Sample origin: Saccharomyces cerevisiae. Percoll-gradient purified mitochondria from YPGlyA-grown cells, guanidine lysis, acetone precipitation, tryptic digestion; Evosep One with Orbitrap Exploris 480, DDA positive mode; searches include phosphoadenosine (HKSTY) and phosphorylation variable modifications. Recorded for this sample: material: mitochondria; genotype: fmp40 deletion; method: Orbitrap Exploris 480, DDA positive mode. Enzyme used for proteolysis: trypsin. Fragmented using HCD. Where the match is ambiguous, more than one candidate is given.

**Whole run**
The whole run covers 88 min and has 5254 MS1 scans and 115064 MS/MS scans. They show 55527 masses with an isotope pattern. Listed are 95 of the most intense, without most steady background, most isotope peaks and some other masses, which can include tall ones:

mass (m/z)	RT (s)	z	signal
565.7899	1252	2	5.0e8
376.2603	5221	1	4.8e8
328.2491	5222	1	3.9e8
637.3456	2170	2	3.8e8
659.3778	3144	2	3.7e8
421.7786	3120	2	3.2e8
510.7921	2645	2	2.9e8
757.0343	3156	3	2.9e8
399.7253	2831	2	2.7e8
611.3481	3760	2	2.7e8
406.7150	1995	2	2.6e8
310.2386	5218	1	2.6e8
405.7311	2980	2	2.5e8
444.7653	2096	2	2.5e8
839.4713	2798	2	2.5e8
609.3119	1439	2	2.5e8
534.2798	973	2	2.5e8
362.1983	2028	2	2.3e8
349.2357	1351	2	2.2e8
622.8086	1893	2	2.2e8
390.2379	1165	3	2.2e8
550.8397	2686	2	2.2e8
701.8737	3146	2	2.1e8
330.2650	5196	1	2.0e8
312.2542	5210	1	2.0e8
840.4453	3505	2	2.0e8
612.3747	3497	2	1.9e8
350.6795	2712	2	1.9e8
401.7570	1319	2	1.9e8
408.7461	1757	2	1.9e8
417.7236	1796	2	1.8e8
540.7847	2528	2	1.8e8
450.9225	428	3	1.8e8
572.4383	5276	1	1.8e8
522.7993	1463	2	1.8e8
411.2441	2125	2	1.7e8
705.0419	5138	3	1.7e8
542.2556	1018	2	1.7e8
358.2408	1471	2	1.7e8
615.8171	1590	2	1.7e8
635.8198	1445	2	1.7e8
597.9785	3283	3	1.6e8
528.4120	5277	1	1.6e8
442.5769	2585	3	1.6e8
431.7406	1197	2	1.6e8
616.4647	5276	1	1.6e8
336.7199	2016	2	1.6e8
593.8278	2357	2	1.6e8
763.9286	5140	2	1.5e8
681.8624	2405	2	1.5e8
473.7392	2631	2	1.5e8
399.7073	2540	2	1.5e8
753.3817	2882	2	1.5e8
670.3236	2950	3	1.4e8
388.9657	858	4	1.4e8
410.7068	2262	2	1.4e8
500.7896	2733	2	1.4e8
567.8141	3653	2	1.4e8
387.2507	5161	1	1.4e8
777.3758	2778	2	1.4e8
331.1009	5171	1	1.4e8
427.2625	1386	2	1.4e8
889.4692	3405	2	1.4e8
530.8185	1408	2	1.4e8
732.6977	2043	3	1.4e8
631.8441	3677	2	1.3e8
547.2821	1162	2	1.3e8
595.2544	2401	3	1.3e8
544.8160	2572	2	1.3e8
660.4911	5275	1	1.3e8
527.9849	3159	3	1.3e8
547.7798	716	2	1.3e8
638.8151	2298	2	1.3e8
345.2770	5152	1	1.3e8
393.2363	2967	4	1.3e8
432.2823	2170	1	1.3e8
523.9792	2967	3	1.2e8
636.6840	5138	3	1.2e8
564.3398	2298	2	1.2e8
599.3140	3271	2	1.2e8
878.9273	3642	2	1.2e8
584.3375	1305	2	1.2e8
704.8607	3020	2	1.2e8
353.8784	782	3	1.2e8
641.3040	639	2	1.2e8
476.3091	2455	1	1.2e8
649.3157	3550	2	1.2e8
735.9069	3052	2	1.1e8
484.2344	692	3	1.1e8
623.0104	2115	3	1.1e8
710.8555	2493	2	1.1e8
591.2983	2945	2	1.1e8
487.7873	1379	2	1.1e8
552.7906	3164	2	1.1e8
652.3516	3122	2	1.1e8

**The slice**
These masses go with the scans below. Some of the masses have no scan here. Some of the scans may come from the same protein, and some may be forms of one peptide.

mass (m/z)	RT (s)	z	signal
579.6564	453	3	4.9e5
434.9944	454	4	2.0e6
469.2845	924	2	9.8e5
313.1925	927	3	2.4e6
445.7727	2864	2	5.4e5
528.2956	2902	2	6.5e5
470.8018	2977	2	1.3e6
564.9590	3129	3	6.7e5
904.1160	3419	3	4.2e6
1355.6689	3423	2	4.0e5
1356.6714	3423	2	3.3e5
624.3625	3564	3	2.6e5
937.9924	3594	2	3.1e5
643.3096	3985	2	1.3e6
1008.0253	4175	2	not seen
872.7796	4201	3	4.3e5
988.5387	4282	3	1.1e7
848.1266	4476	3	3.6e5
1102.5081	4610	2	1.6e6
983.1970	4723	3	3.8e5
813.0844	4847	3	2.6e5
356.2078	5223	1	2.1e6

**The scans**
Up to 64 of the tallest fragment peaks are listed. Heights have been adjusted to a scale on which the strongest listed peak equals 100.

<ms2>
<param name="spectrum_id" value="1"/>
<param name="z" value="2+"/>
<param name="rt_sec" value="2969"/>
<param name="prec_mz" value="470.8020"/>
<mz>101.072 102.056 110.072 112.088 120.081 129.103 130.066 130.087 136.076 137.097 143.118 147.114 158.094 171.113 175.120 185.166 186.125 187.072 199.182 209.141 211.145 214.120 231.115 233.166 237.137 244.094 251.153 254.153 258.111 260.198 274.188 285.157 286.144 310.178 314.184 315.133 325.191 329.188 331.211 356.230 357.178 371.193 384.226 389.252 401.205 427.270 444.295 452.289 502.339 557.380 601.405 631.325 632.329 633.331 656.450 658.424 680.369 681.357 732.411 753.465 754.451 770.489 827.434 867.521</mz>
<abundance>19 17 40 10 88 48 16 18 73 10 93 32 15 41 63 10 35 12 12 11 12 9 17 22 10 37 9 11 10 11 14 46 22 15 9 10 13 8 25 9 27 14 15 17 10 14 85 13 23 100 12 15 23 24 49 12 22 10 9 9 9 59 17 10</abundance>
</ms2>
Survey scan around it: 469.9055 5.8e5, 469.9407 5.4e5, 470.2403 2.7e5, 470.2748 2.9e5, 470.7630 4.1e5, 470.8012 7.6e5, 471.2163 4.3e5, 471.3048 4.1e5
Ion assignments: y1 at 175.120, y2 at 274.188, y3 at 331.211, y4 at 444.295, y5 at 557.380, y6 at 656.450, y7 at 770.489, b2 at 171.113, b3 at 285.157, b4 at 384.226, y1-NH3 at 158.094, y3-NH3 at 314.184, y4-NH3 at 427.270, y7-NH3 at 753.465, a2 at 143.118, a4 at 356.230, int NV-CO at 186.125, int NV at 214.120, immonium R-NH3 at 112.088
Proposed peptide: GLNVIIGVR
Confidence in the match: very strong, 99%
Other candidates: none

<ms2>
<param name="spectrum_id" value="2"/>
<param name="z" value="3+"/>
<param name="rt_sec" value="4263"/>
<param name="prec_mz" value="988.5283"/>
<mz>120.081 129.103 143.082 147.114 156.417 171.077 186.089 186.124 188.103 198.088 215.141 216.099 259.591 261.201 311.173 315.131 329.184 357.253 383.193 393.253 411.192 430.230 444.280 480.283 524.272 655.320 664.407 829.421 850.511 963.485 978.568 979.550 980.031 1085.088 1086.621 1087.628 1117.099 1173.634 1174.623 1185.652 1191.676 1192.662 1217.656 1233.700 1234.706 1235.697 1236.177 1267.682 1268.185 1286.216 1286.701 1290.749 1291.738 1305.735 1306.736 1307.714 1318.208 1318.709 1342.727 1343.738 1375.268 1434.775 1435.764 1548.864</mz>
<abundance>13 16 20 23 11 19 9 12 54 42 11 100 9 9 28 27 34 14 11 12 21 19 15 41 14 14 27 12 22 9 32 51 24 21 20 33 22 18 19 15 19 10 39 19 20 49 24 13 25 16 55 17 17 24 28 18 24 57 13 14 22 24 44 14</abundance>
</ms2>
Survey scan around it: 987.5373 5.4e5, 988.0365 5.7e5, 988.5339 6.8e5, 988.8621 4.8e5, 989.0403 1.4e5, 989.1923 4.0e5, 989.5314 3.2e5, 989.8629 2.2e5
Ion assignments: y1 at 147.114, y3 at 393.253, y4 at 480.283, y6 at 664.407, y8 at 850.511, y9 at 978.568, y11 at 1191.676, y12 at 1290.749, y20(2+) at 1117.099, y21(2+) at 1173.634, y23(2+) at 1267.682, y24(2+) at 1318.208, b2 at 216.099, b3 at 329.184, b4 at 430.230, y1-H2O at 129.103, y20-CH4SO(2+) at 1085.088, b2-H2O at 198.088, b3-H2O at 311.173, a2 at 188.103, int PDAV at 383.193, immonium F at 120.081, y23(2+) 13C at 1268.185, y24(2+) 13C at 1318.709
Proposed peptide: NTLTTSIM[+15.9949]EQRPDAVVNVQSVAISFVK
Confidence in the match: very strong, 99%
Other candidates: none

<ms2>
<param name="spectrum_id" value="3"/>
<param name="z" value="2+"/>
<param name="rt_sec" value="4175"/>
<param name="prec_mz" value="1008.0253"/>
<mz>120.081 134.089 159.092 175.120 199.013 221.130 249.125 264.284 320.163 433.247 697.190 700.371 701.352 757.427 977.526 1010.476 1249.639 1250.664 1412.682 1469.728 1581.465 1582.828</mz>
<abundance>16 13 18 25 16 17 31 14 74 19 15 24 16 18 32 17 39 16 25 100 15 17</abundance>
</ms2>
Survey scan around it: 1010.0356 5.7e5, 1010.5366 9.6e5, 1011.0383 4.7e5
Ion assignments: y1 at 175.120, y7 at 757.427, y9 at 977.526, y12 at 1249.639, y14 at 1469.728, b2 at 249.125, b3 at 320.163, b4 at 433.247, a2 at 221.130, immonium F at 120.081
Proposed peptide: TFALIGYGSQGYGQGLNLR
Confidence in the match: very strong, 99%
Other candidates: none

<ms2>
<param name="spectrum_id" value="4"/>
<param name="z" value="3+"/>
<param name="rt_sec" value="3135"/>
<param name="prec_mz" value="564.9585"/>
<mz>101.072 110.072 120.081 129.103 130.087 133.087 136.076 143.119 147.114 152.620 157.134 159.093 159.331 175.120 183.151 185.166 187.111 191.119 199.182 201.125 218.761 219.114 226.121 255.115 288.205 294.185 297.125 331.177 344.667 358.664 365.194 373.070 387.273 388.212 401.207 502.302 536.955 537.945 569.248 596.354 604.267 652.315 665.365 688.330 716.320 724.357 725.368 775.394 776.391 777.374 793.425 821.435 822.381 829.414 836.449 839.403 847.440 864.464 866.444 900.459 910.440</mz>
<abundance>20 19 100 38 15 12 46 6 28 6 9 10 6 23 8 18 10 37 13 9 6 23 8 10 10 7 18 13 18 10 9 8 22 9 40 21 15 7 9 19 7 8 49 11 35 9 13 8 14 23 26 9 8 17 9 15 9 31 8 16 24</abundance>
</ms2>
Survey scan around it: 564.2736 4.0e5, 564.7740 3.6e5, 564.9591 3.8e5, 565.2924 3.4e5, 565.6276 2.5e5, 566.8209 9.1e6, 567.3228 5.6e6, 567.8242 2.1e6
Ion assignments: y1 at 175.120, y2 at 288.205, y3 at 387.273, y4 at 502.302, y5 at 665.365, y6 at 793.425, y7 at 864.464, b4 at 365.194, b6 at 569.248, b7 at 716.320, b7(2+) at 358.664, b8 at 829.414, y6-NH3 at 776.391, y6-H2O(2+) at 388.212, y7-NH3 at 847.440, y12-H2O(2+) at 724.357, b9-CH4SO at 836.449, a7 at 688.330, immonium Q at 101.072, immonium H at 110.072, immonium F at 120.081, immonium Y at 136.076
Proposed peptide: GGIHGM[+15.9949]FLAQYDVLR
Confidence in the match: very strong, 99%
Other candidates: none

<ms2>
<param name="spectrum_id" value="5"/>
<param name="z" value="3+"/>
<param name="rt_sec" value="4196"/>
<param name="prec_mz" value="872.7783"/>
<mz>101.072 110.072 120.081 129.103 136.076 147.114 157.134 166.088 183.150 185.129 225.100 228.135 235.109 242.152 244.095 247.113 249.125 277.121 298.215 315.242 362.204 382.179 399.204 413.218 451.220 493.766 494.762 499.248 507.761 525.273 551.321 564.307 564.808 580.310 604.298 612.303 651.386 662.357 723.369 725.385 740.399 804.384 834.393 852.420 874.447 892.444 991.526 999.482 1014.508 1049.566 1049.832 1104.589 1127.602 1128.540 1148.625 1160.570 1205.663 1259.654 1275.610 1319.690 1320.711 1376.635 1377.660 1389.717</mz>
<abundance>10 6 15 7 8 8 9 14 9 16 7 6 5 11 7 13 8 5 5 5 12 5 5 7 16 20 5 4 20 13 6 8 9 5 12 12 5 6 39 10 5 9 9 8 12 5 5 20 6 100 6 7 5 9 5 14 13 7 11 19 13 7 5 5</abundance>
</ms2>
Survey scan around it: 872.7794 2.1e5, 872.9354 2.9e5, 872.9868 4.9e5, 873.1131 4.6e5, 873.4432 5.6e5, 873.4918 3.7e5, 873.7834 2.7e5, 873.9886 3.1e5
Ion assignments: y1 at 147.114, y4 at 362.204, y5 at 525.273, y7 at 723.369, y8 at 852.420, y9 at 999.482, y10 at 1128.540, y11 at 1275.610, y12 at 1376.635, b2 at 247.113, b7 at 804.384, b8(2+) at 451.220, b9 at 1014.508, b9(2+) at 507.761, b10 at 1127.602, b10(2+) at 564.307, y1-H2O at 129.103, y8-H2O at 834.393, b9-NH3(2+) at 499.248, b12-H2O(2+) at 662.357, b15-NH3(2+) at 874.447, immonium F at 120.081, immonium Y at 136.076, b10(2+) 13C at 564.808
Proposed peptide: VM[+15.9949]AM[+15.9949]KPNPIILTFEFEPTYTGGK
Confidence in the match: very strong, 99%
Other candidates: none
Probable co-eluting peptide: ALLQNGVPNILSSSGFK [z=2] - b2 at 185.129, b3 at 298.215, y6 at 612.303, y7 at 725.385, y10 at 1049.566, y12 at 1205.663

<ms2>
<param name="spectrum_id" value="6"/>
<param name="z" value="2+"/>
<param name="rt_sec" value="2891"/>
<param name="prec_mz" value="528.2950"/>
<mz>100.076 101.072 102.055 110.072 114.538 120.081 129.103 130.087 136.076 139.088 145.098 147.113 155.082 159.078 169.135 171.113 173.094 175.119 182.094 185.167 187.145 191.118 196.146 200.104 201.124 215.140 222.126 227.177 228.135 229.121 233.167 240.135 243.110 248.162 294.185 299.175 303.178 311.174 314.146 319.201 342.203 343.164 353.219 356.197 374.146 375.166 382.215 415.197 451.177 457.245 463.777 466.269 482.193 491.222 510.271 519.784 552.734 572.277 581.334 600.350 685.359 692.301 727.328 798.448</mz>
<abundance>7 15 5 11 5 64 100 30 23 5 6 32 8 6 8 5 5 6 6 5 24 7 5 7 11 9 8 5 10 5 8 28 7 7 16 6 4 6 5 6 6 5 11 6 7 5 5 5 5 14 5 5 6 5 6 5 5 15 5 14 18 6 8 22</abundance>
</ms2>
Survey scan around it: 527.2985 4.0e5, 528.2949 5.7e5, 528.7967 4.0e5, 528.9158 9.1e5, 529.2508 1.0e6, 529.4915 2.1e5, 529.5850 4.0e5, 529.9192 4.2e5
Ion assignments: y1 at 147.113, y2 at 294.185, y3 at 457.245, y4 at 572.277, y5 at 685.359, y6 at 798.448, y7(2+) at 463.777, y1-H2O at 129.103, y1-NH3 at 130.087, b2-H2O at 240.135, b3-H2O at 353.219, b5-H2O at 581.334, a1 at 102.055, precursor-NH3(2+) at 519.784, int LD-CO at 201.124, int LL at 227.177, int LD at 229.121, int LLD at 342.203, immonium F at 120.081, immonium Y at 136.076
Proposed peptide: EKLLDYFK
Confidence in the match: very strong, 99%
Other candidates: none

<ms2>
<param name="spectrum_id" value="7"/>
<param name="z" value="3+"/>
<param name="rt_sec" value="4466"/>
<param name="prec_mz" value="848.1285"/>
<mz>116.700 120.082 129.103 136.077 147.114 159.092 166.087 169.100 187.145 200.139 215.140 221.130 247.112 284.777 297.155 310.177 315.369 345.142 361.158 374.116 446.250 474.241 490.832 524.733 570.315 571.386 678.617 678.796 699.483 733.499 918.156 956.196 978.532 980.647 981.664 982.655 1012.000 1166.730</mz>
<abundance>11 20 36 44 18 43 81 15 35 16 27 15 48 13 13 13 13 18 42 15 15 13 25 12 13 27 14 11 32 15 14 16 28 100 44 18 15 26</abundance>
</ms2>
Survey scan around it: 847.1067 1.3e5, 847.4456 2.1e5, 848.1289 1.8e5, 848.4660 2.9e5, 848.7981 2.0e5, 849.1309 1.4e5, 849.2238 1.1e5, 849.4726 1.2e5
Ion assignments: y1 at 147.114, y5 at 571.386, y6 at 699.483, y9 at 980.647, y9(2+) at 490.832, y10 at 1166.730, y18(2+) at 978.532, b2 at 247.112, b3 at 361.158, b4 at 474.241, y1-H2O at 129.103, int PA at 169.100, int LT-CO at 187.145, int LT at 215.140, int QSE at 345.142, immonium W at 159.092
Proposed peptide: VM[+15.9949]NLLSDAAQSETWPAIKPLLTK
Confidence in the match: strong, 90%
Other candidates: none

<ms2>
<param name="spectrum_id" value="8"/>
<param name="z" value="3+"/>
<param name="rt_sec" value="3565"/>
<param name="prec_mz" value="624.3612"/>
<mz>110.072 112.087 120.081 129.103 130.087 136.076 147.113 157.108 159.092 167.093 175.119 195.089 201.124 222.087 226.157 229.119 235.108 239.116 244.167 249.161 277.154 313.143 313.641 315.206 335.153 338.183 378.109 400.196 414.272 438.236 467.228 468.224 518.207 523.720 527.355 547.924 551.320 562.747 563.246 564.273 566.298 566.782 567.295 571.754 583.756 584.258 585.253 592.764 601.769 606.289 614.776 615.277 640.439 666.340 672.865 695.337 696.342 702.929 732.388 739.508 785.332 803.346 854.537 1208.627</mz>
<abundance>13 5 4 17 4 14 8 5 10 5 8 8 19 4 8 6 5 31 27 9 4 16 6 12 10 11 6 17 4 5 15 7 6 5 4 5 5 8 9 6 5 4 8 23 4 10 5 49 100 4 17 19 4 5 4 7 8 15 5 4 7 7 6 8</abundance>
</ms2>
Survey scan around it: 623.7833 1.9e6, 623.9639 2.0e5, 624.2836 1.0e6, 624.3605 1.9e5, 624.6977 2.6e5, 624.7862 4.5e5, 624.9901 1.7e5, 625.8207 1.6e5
Ion assignments: y1 at 147.113, y2 at 244.167, y3 at 315.206, y4 at 414.272, y5 at 527.355, y6 at 640.439, y7 at 739.508, y8 at 854.537, y13(2+) at 702.929, b2 at 239.116, b3 at 338.183, b4 at 467.228, b5 at 564.273, b10(2+) at 566.782, b12(2+) at 672.865, y1-H2O at 129.103, y1-NH3 at 130.087, y2-H2O at 226.157, int PPKD at 438.236, int PPKDL at 551.320, immonium H at 110.072
Proposed peptide: THVEPPKDLDVILVAPK
Confidence in the match: very strong, 99%
Other candidates: none

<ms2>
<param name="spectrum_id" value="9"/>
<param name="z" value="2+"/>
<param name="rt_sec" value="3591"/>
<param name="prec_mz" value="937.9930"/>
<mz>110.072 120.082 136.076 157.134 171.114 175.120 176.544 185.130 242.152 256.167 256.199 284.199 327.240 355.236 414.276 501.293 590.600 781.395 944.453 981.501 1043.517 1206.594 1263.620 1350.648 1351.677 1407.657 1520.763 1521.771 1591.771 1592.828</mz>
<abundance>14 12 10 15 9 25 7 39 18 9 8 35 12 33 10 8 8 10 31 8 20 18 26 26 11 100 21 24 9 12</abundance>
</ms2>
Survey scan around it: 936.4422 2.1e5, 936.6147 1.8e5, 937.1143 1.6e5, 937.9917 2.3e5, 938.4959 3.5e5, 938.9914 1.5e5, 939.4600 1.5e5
Ion assignments: y1 at 175.120, y6 at 781.395, y7 at 944.453, y8 at 1043.517, y9 at 1206.594, y10 at 1263.620, y11 at 1350.648, y12 at 1407.657, y13 at 1520.763, y14 at 1591.771, b2 at 185.130, b3 at 284.199, b4 at 355.236, a2 at 157.134, a3 at 256.199, a4 at 327.240, int AV at 171.114, int AVA at 242.152, immonium F at 120.082, immonium Y at 136.076, y13 13C at 1521.771
Proposed peptide: LAVAIGSGYVYQTTFER
Confidence in the match: very strong, 99%
Other candidates: none

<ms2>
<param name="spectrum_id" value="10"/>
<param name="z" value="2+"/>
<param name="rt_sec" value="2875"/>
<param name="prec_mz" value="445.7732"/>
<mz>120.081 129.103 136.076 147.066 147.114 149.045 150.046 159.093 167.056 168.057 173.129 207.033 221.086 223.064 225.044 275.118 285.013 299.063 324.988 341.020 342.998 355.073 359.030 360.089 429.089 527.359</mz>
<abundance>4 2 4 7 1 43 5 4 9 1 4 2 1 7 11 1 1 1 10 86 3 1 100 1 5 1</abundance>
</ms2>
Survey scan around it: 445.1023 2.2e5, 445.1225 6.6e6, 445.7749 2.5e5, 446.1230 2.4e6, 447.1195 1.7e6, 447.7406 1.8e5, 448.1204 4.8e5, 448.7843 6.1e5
Ion assignments: y1 at 147.114, y5 at 527.359, y1-H2O at 129.103, a2 at 173.129, immonium Y at 136.076
Proposed peptide: SLYPLIGK
Confidence in the match: very weak, 35%
Other candidates: none

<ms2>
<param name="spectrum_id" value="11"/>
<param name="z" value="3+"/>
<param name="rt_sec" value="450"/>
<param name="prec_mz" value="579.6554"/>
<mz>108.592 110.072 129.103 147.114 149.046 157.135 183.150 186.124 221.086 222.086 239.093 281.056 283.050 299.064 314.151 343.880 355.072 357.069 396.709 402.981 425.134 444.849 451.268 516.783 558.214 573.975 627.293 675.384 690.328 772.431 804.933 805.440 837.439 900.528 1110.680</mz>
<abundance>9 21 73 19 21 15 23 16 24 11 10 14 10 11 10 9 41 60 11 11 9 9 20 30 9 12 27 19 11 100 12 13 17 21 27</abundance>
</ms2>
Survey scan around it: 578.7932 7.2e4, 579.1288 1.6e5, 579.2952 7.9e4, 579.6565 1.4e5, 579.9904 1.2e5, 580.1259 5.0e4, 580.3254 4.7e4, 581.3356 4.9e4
Ion assignments: y6 at 675.384, y7 at 772.431, y8 at 900.528, y10 at 1110.680, y14(2+) at 804.933, b5 at 627.293, b5(2+) at 314.151, b7 at 837.439, y3-H2O(2+) at 186.124, precursor-NH3(3+) at 573.975, immonium H at 110.072, y14(2+) 13C at 805.440
Proposed peptide: KEMTHPIKPSAQTLR
Confidence in the match: strong, 90%
Other candidates: none

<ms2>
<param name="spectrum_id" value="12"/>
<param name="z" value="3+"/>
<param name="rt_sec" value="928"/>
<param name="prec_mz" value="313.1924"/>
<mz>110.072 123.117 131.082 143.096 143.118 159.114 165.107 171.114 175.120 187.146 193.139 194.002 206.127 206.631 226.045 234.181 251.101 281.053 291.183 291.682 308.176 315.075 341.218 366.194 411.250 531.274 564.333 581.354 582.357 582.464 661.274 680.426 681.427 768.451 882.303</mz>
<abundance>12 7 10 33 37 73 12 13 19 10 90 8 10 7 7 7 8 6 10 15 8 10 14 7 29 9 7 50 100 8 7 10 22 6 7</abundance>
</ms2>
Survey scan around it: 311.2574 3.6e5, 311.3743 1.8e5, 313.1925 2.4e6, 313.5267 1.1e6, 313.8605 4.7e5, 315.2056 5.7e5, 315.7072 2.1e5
Ion assignments: y1 at 175.120, y3 at 411.250, y3(2+) at 206.127, y5 at 581.354, y5(2+) at 291.183, y6 at 680.426, b2 at 171.114, y5-NH3 at 564.333, a2 at 143.118, int GIH at 308.176, immonium H at 110.072
Proposed peptide: VASVGIHVR
Confidence in the match: very strong, 99%
Other candidates: none

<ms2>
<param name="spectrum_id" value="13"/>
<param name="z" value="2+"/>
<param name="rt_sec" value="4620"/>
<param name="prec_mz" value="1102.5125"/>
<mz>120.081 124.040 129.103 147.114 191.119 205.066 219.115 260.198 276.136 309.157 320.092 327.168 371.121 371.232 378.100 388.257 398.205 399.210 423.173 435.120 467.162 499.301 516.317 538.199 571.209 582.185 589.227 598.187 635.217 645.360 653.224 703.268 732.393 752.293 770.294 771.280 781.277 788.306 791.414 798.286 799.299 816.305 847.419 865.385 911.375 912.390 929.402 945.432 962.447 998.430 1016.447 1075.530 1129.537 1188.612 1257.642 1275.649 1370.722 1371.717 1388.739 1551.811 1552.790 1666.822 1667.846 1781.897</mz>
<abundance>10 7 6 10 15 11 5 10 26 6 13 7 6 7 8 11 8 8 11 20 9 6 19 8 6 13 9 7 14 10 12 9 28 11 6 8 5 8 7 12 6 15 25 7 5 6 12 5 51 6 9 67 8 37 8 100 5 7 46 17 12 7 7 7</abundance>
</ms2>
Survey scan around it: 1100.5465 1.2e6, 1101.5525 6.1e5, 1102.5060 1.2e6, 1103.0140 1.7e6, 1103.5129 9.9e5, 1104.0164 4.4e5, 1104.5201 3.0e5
Ion assignments: y1 at 147.114, y2 at 260.198, y3 at 388.257, y4 at 516.317, y5 at 645.360, y6 at 732.393, y7 at 847.419, y8 at 962.447, y9 at 1075.530, y10 at 1188.612, y11 at 1275.649, y12 at 1388.739, y14 at 1666.822, b2 at 219.115, b3 at 276.136, b4 at 423.173, b5 at 538.199, b6 at 653.224, y1-H2O at 129.103, y3-NH3 at 371.232, y11-H2O at 1257.642, y12-H2O at 1370.722, y12-NH3 at 1371.717, b6-CH4SO at 589.227, b6-H2O at 635.217, b7-CH4SO at 752.293, b7-H2O at 798.286, a2 at 191.119, int GM[+15.9949] at 205.066, int GM[+15.9949]D at 320.092, int M[+15.9949]DD at 378.100, int GM[+15.9949]DD at 435.120, int FGM[+15.9949]D at 467.162, immonium F at 120.081
Proposed peptide: AFGM[+15.9949]DDYLSLLDDSEQQIK
Confidence in the match: very strong, 99%
Other candidates: none

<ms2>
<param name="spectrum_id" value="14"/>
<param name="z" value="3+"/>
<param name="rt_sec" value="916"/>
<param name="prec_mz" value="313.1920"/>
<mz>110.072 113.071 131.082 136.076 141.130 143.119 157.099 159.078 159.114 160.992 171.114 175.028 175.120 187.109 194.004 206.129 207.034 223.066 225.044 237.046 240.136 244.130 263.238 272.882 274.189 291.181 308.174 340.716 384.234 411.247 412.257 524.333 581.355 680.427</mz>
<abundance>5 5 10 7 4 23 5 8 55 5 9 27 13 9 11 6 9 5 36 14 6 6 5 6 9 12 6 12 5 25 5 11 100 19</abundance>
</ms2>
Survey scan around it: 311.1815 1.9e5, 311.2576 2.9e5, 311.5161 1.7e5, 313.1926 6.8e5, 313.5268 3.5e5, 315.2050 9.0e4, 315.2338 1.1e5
The same precursor as scan 12 and at about the same time. Recurring here: scan 12's b2, y1, y3, y3(2+), y5, y5(2+) and y6.
Ion assignments: y1 at 175.120, y2 at 274.189, y3 at 411.247, y3(2+) at 206.129, y4 at 524.333, y5 at 581.355, y5(2+) at 291.181, y6 at 680.427, y6(2+) at 340.716, y7(2+) at 384.234, b2 at 171.114, b3-H2O at 240.136, a2 at 143.119, int AS-CO at 131.082, int VG at 157.099, int AS at 159.078, int SV-CO at 159.114, int SV at 187.109, int SVG at 244.130, int GIH at 308.174, immonium H at 110.072
Proposed peptide: VASVGIHVR
Confidence in the match: very strong, 99%
Other candidates: none

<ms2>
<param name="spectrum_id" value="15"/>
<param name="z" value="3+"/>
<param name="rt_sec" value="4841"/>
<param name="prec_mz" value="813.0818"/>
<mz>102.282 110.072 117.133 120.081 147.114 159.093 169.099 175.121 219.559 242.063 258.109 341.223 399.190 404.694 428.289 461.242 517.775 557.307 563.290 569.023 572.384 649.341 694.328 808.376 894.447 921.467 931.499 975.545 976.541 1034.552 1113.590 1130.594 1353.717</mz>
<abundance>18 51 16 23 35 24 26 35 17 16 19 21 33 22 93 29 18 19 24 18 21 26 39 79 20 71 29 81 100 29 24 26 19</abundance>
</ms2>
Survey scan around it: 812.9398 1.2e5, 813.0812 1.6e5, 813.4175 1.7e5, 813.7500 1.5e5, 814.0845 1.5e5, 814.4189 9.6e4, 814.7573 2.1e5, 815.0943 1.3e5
Ion assignments: y1 at 147.114, y4 at 428.289, y8 at 931.499, y10 at 1130.594, b5 at 563.290, b6 at 694.328, b7 at 808.376, b7(2+) at 404.694, b8 at 921.467, b8(2+) at 461.242, b9 at 1034.552, b9(2+) at 517.775, int PA at 169.099, int DAA at 258.109, int NLL at 341.223, immonium W at 159.093
Proposed peptide: RGSYVMNLLSDAAQSETWPAIK
Confidence in the match: strong, 90%
Other candidates: none

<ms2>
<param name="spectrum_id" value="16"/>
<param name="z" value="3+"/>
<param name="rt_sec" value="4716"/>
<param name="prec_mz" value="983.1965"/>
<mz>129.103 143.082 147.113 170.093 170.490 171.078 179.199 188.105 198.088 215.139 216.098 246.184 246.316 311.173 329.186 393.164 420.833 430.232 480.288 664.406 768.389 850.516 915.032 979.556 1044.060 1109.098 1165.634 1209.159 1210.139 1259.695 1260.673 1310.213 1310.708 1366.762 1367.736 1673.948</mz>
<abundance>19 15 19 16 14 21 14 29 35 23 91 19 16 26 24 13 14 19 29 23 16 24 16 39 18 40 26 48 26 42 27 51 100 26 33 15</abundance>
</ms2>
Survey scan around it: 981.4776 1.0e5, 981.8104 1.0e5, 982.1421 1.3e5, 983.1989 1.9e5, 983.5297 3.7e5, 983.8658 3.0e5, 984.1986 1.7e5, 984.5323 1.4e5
Against scan 2, this peptide measures about 16.00 Da lighter. The peaks in common include scan 2's b2, b3, b4, y1, y4, y6 and y8. Shifted by that mass, divided by the ion's charge: that scan's y20(2+) to 1109.098, y21(2+) to 1165.634, y23(2+) to 1259.695, y24(2+) to 1310.213.
Ion assignments: y1 at 147.113, y2 at 246.184, y4 at 480.288, y6 at 664.406, y8 at 850.516, y17(2+) at 915.032, y20(2+) at 1109.098, y21(2+) at 1165.634, y22(2+) at 1209.159, y23(2+) at 1259.695, y24(2+) at 1310.213, y25(2+) at 1366.762, b2 at 216.098, b3 at 329.186, b4 at 430.232, y1-H2O at 129.103, b2-H2O at 198.088, b3-H2O at 311.173, a2 at 188.105, int TL at 215.139, y24(2+) 13C at 1310.708
Proposed peptide: NTLTTSIMEQRPDAVVNVQSVAISFVK
Confidence in the match: strong, 90%
Other candidates: none

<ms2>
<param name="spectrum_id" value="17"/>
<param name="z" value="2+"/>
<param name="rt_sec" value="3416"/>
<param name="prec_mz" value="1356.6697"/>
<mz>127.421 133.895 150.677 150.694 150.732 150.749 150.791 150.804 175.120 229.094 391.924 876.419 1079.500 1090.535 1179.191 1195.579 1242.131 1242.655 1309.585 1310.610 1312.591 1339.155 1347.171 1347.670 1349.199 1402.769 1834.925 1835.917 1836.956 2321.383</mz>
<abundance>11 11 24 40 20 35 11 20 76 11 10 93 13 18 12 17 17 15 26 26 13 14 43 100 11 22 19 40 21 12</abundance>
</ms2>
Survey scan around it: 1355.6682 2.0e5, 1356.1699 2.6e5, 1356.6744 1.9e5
Ion assignments: y1 at 175.120, y9 at 876.419, b2 at 229.094, b11 at 1309.585, b16 at 1834.925, b16 13C at 1835.917
Proposed peptide: NNPLWNPSRDDLVVVDANSGGSLDR as its M+2 isotope
Confidence in the match: weak, 60%
Other candidates: none

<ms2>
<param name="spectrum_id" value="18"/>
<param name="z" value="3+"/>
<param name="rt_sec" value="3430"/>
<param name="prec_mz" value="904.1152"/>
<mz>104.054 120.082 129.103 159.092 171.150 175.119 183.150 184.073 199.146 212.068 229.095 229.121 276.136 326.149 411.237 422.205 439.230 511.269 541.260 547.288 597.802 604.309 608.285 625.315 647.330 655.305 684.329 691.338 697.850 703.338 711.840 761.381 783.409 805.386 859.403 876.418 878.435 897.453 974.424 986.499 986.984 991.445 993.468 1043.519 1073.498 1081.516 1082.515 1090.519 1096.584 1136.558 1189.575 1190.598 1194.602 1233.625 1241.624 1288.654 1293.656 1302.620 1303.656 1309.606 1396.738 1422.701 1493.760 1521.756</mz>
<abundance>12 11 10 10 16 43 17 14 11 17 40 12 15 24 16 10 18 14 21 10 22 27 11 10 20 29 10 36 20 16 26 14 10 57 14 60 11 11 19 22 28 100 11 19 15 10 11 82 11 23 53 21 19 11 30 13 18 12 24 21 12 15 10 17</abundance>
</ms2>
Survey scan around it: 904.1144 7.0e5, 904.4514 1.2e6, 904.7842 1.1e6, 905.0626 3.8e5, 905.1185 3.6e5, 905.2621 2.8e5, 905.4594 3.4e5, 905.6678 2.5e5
Ion assignments: y1 at 175.119, y5 at 547.288, y6 at 604.309, y7 at 691.338, y8 at 805.386, y9 at 876.418, y10 at 991.445, y11 at 1090.519, y12 at 1189.575, y13 at 1288.654, y19(2+) at 986.499, y20(2+) at 1043.519, y21(2+) at 1136.558, y23(2+) at 1241.624, b2 at 229.095, b3 at 326.149, b4 at 439.230, b5 at 625.315, b11 at 1309.606, b11(2+) at 655.305, b12 at 1422.701, b12(2+) at 711.840, b13 at 1521.756, b13(2+) at 761.381, b20(2+) at 1082.515, y9-NH3 at 859.403, y10-NH3 at 974.424, y11-NH3 at 1073.498, b2-NH3 at 212.068, b4-NH3 at 422.205, b5-NH3 at 608.285, b12-NH3(2+) at 703.338, a4 at 411.237, a13 at 1493.760, int VV-CO at 171.150, int VV at 199.146, int DL at 229.121, int NPLW at 511.269, immonium W at 159.092
Proposed peptide: NNPLWNPSRDDLVVVDANSGGSLDR
Confidence in the match: very strong, 99%
Other candidates: none

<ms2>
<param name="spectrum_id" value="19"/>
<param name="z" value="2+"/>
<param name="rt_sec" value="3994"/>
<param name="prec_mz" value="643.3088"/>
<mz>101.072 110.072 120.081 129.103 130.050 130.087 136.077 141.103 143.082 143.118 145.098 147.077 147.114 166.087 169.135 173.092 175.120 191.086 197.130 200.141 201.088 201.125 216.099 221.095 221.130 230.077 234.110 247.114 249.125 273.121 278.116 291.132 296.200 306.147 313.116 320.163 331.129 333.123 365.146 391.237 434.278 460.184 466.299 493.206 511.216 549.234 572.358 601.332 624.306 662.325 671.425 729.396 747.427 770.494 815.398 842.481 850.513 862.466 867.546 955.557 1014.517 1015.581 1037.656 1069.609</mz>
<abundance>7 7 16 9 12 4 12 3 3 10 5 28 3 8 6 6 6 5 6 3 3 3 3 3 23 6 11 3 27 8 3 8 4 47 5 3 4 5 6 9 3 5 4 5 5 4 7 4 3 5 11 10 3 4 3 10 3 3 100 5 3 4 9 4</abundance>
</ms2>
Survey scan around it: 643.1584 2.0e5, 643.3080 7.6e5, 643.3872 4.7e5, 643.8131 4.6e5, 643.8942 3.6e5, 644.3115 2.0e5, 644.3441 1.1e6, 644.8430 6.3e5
Ion assignments: y1 at 147.077, y2 at 234.110, y3 at 291.132, y5 at 511.216, y6 at 624.306, b2 at 230.077, b3 at 331.129, b5 at 549.234, b6 at 662.325, y1-NH3 at 130.050, y2-H2O at 216.099, y3-H2O at 273.121, y5-H2O at 493.206, b3-H2O at 313.116, b4-H2O at 460.184, b8-NH3 at 815.398, int GYG at 278.116, int TFA at 320.163, int GYGS at 365.146, immonium Q at 101.072, immonium F at 120.081, immonium Y at 136.077
Proposed peptide: NDTFALIGYGSQ
Confidence in the match: very strong, 99%
Other candidates: none

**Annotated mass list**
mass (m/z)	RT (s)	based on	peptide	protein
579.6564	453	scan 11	KEMTHPIKPSAQTLR	LIP2
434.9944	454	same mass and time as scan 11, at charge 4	KEMTHPIKPSAQTLR	LIP2
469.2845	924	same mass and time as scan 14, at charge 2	VASVGIHVR	LIP2
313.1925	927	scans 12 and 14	VASVGIHVR	LIP2
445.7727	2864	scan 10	SLYPLIGK (only a guess)	ILV5, if the peptide is right
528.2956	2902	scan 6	EKLLDYFK	ILV5
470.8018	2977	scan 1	GLNVIIGVR	ILV5
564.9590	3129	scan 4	GGIHGM[+15.9949]FLAQYDVLR	ILV5
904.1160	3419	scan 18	NNPLWNPSRDDLVVVDANSGGSLDR	MRPL36
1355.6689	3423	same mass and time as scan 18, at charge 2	NNPLWNPSRDDLVVVDANSGGSLDR	MRPL36
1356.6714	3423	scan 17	NNPLWNPSRDDLVVVDANSGGSLDR as its M+2 isotope (uncertain)	MRPL36, if the peptide is right
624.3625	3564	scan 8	THVEPPKDLDVILVAPK	ILV5
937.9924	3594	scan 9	LAVAIGSGYVYQTTFER	ILV5
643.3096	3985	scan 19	NDTFALIGYGSQ	ILV5
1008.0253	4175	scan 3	TFALIGYGSQGYGQGLNLR	ILV5
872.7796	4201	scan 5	VM[+15.9949]AM[+15.9949]KPNPIILTFEFEPTYTGGK	LIP2
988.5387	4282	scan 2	NTLTTSIM[+15.9949]EQRPDAVVNVQSVAISFVK	LIP2
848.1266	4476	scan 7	VM[+15.9949]NLLSDAAQSETWPAIKPLLTK	ILV5
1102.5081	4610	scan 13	AFGM[+15.9949]DDYLSLLDDSEQQIK	MRPL36
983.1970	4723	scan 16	NTLTTSIMEQRPDAVVNVQSVAISFVK	LIP2
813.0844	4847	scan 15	RGSYVMNLLSDAAQSETWPAIK	ILV5
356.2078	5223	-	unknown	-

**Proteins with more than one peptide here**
- Scans 1, 3, 4, 6, 7, 8, 9, 15 and 19: 9 peptides of Ketol-acid reductoisomerase, mitochondrial (ILV5, P06168). These scans cover residues 69-97, 100-108, 137-163, 181-197, 234-250 and 265-279 of its 395 residues. Scan 10 may belong here too.
- Scans 2, 5, 11, 12, 14 and 16: 4 peptides of Octanoyltransferase, mitochondrial (LIP2, Q06005). These scans cover residues 29-43, 105-127, 239-247 and 276-302 of its 328 residues.
- Scans 13 and 18: 2 peptides of Large ribosomal subunit protein bL31m (MRPL36, P36531). These scans cover residues 76-100 and 147-165 of its 177 residues. Scan 17 may belong here too.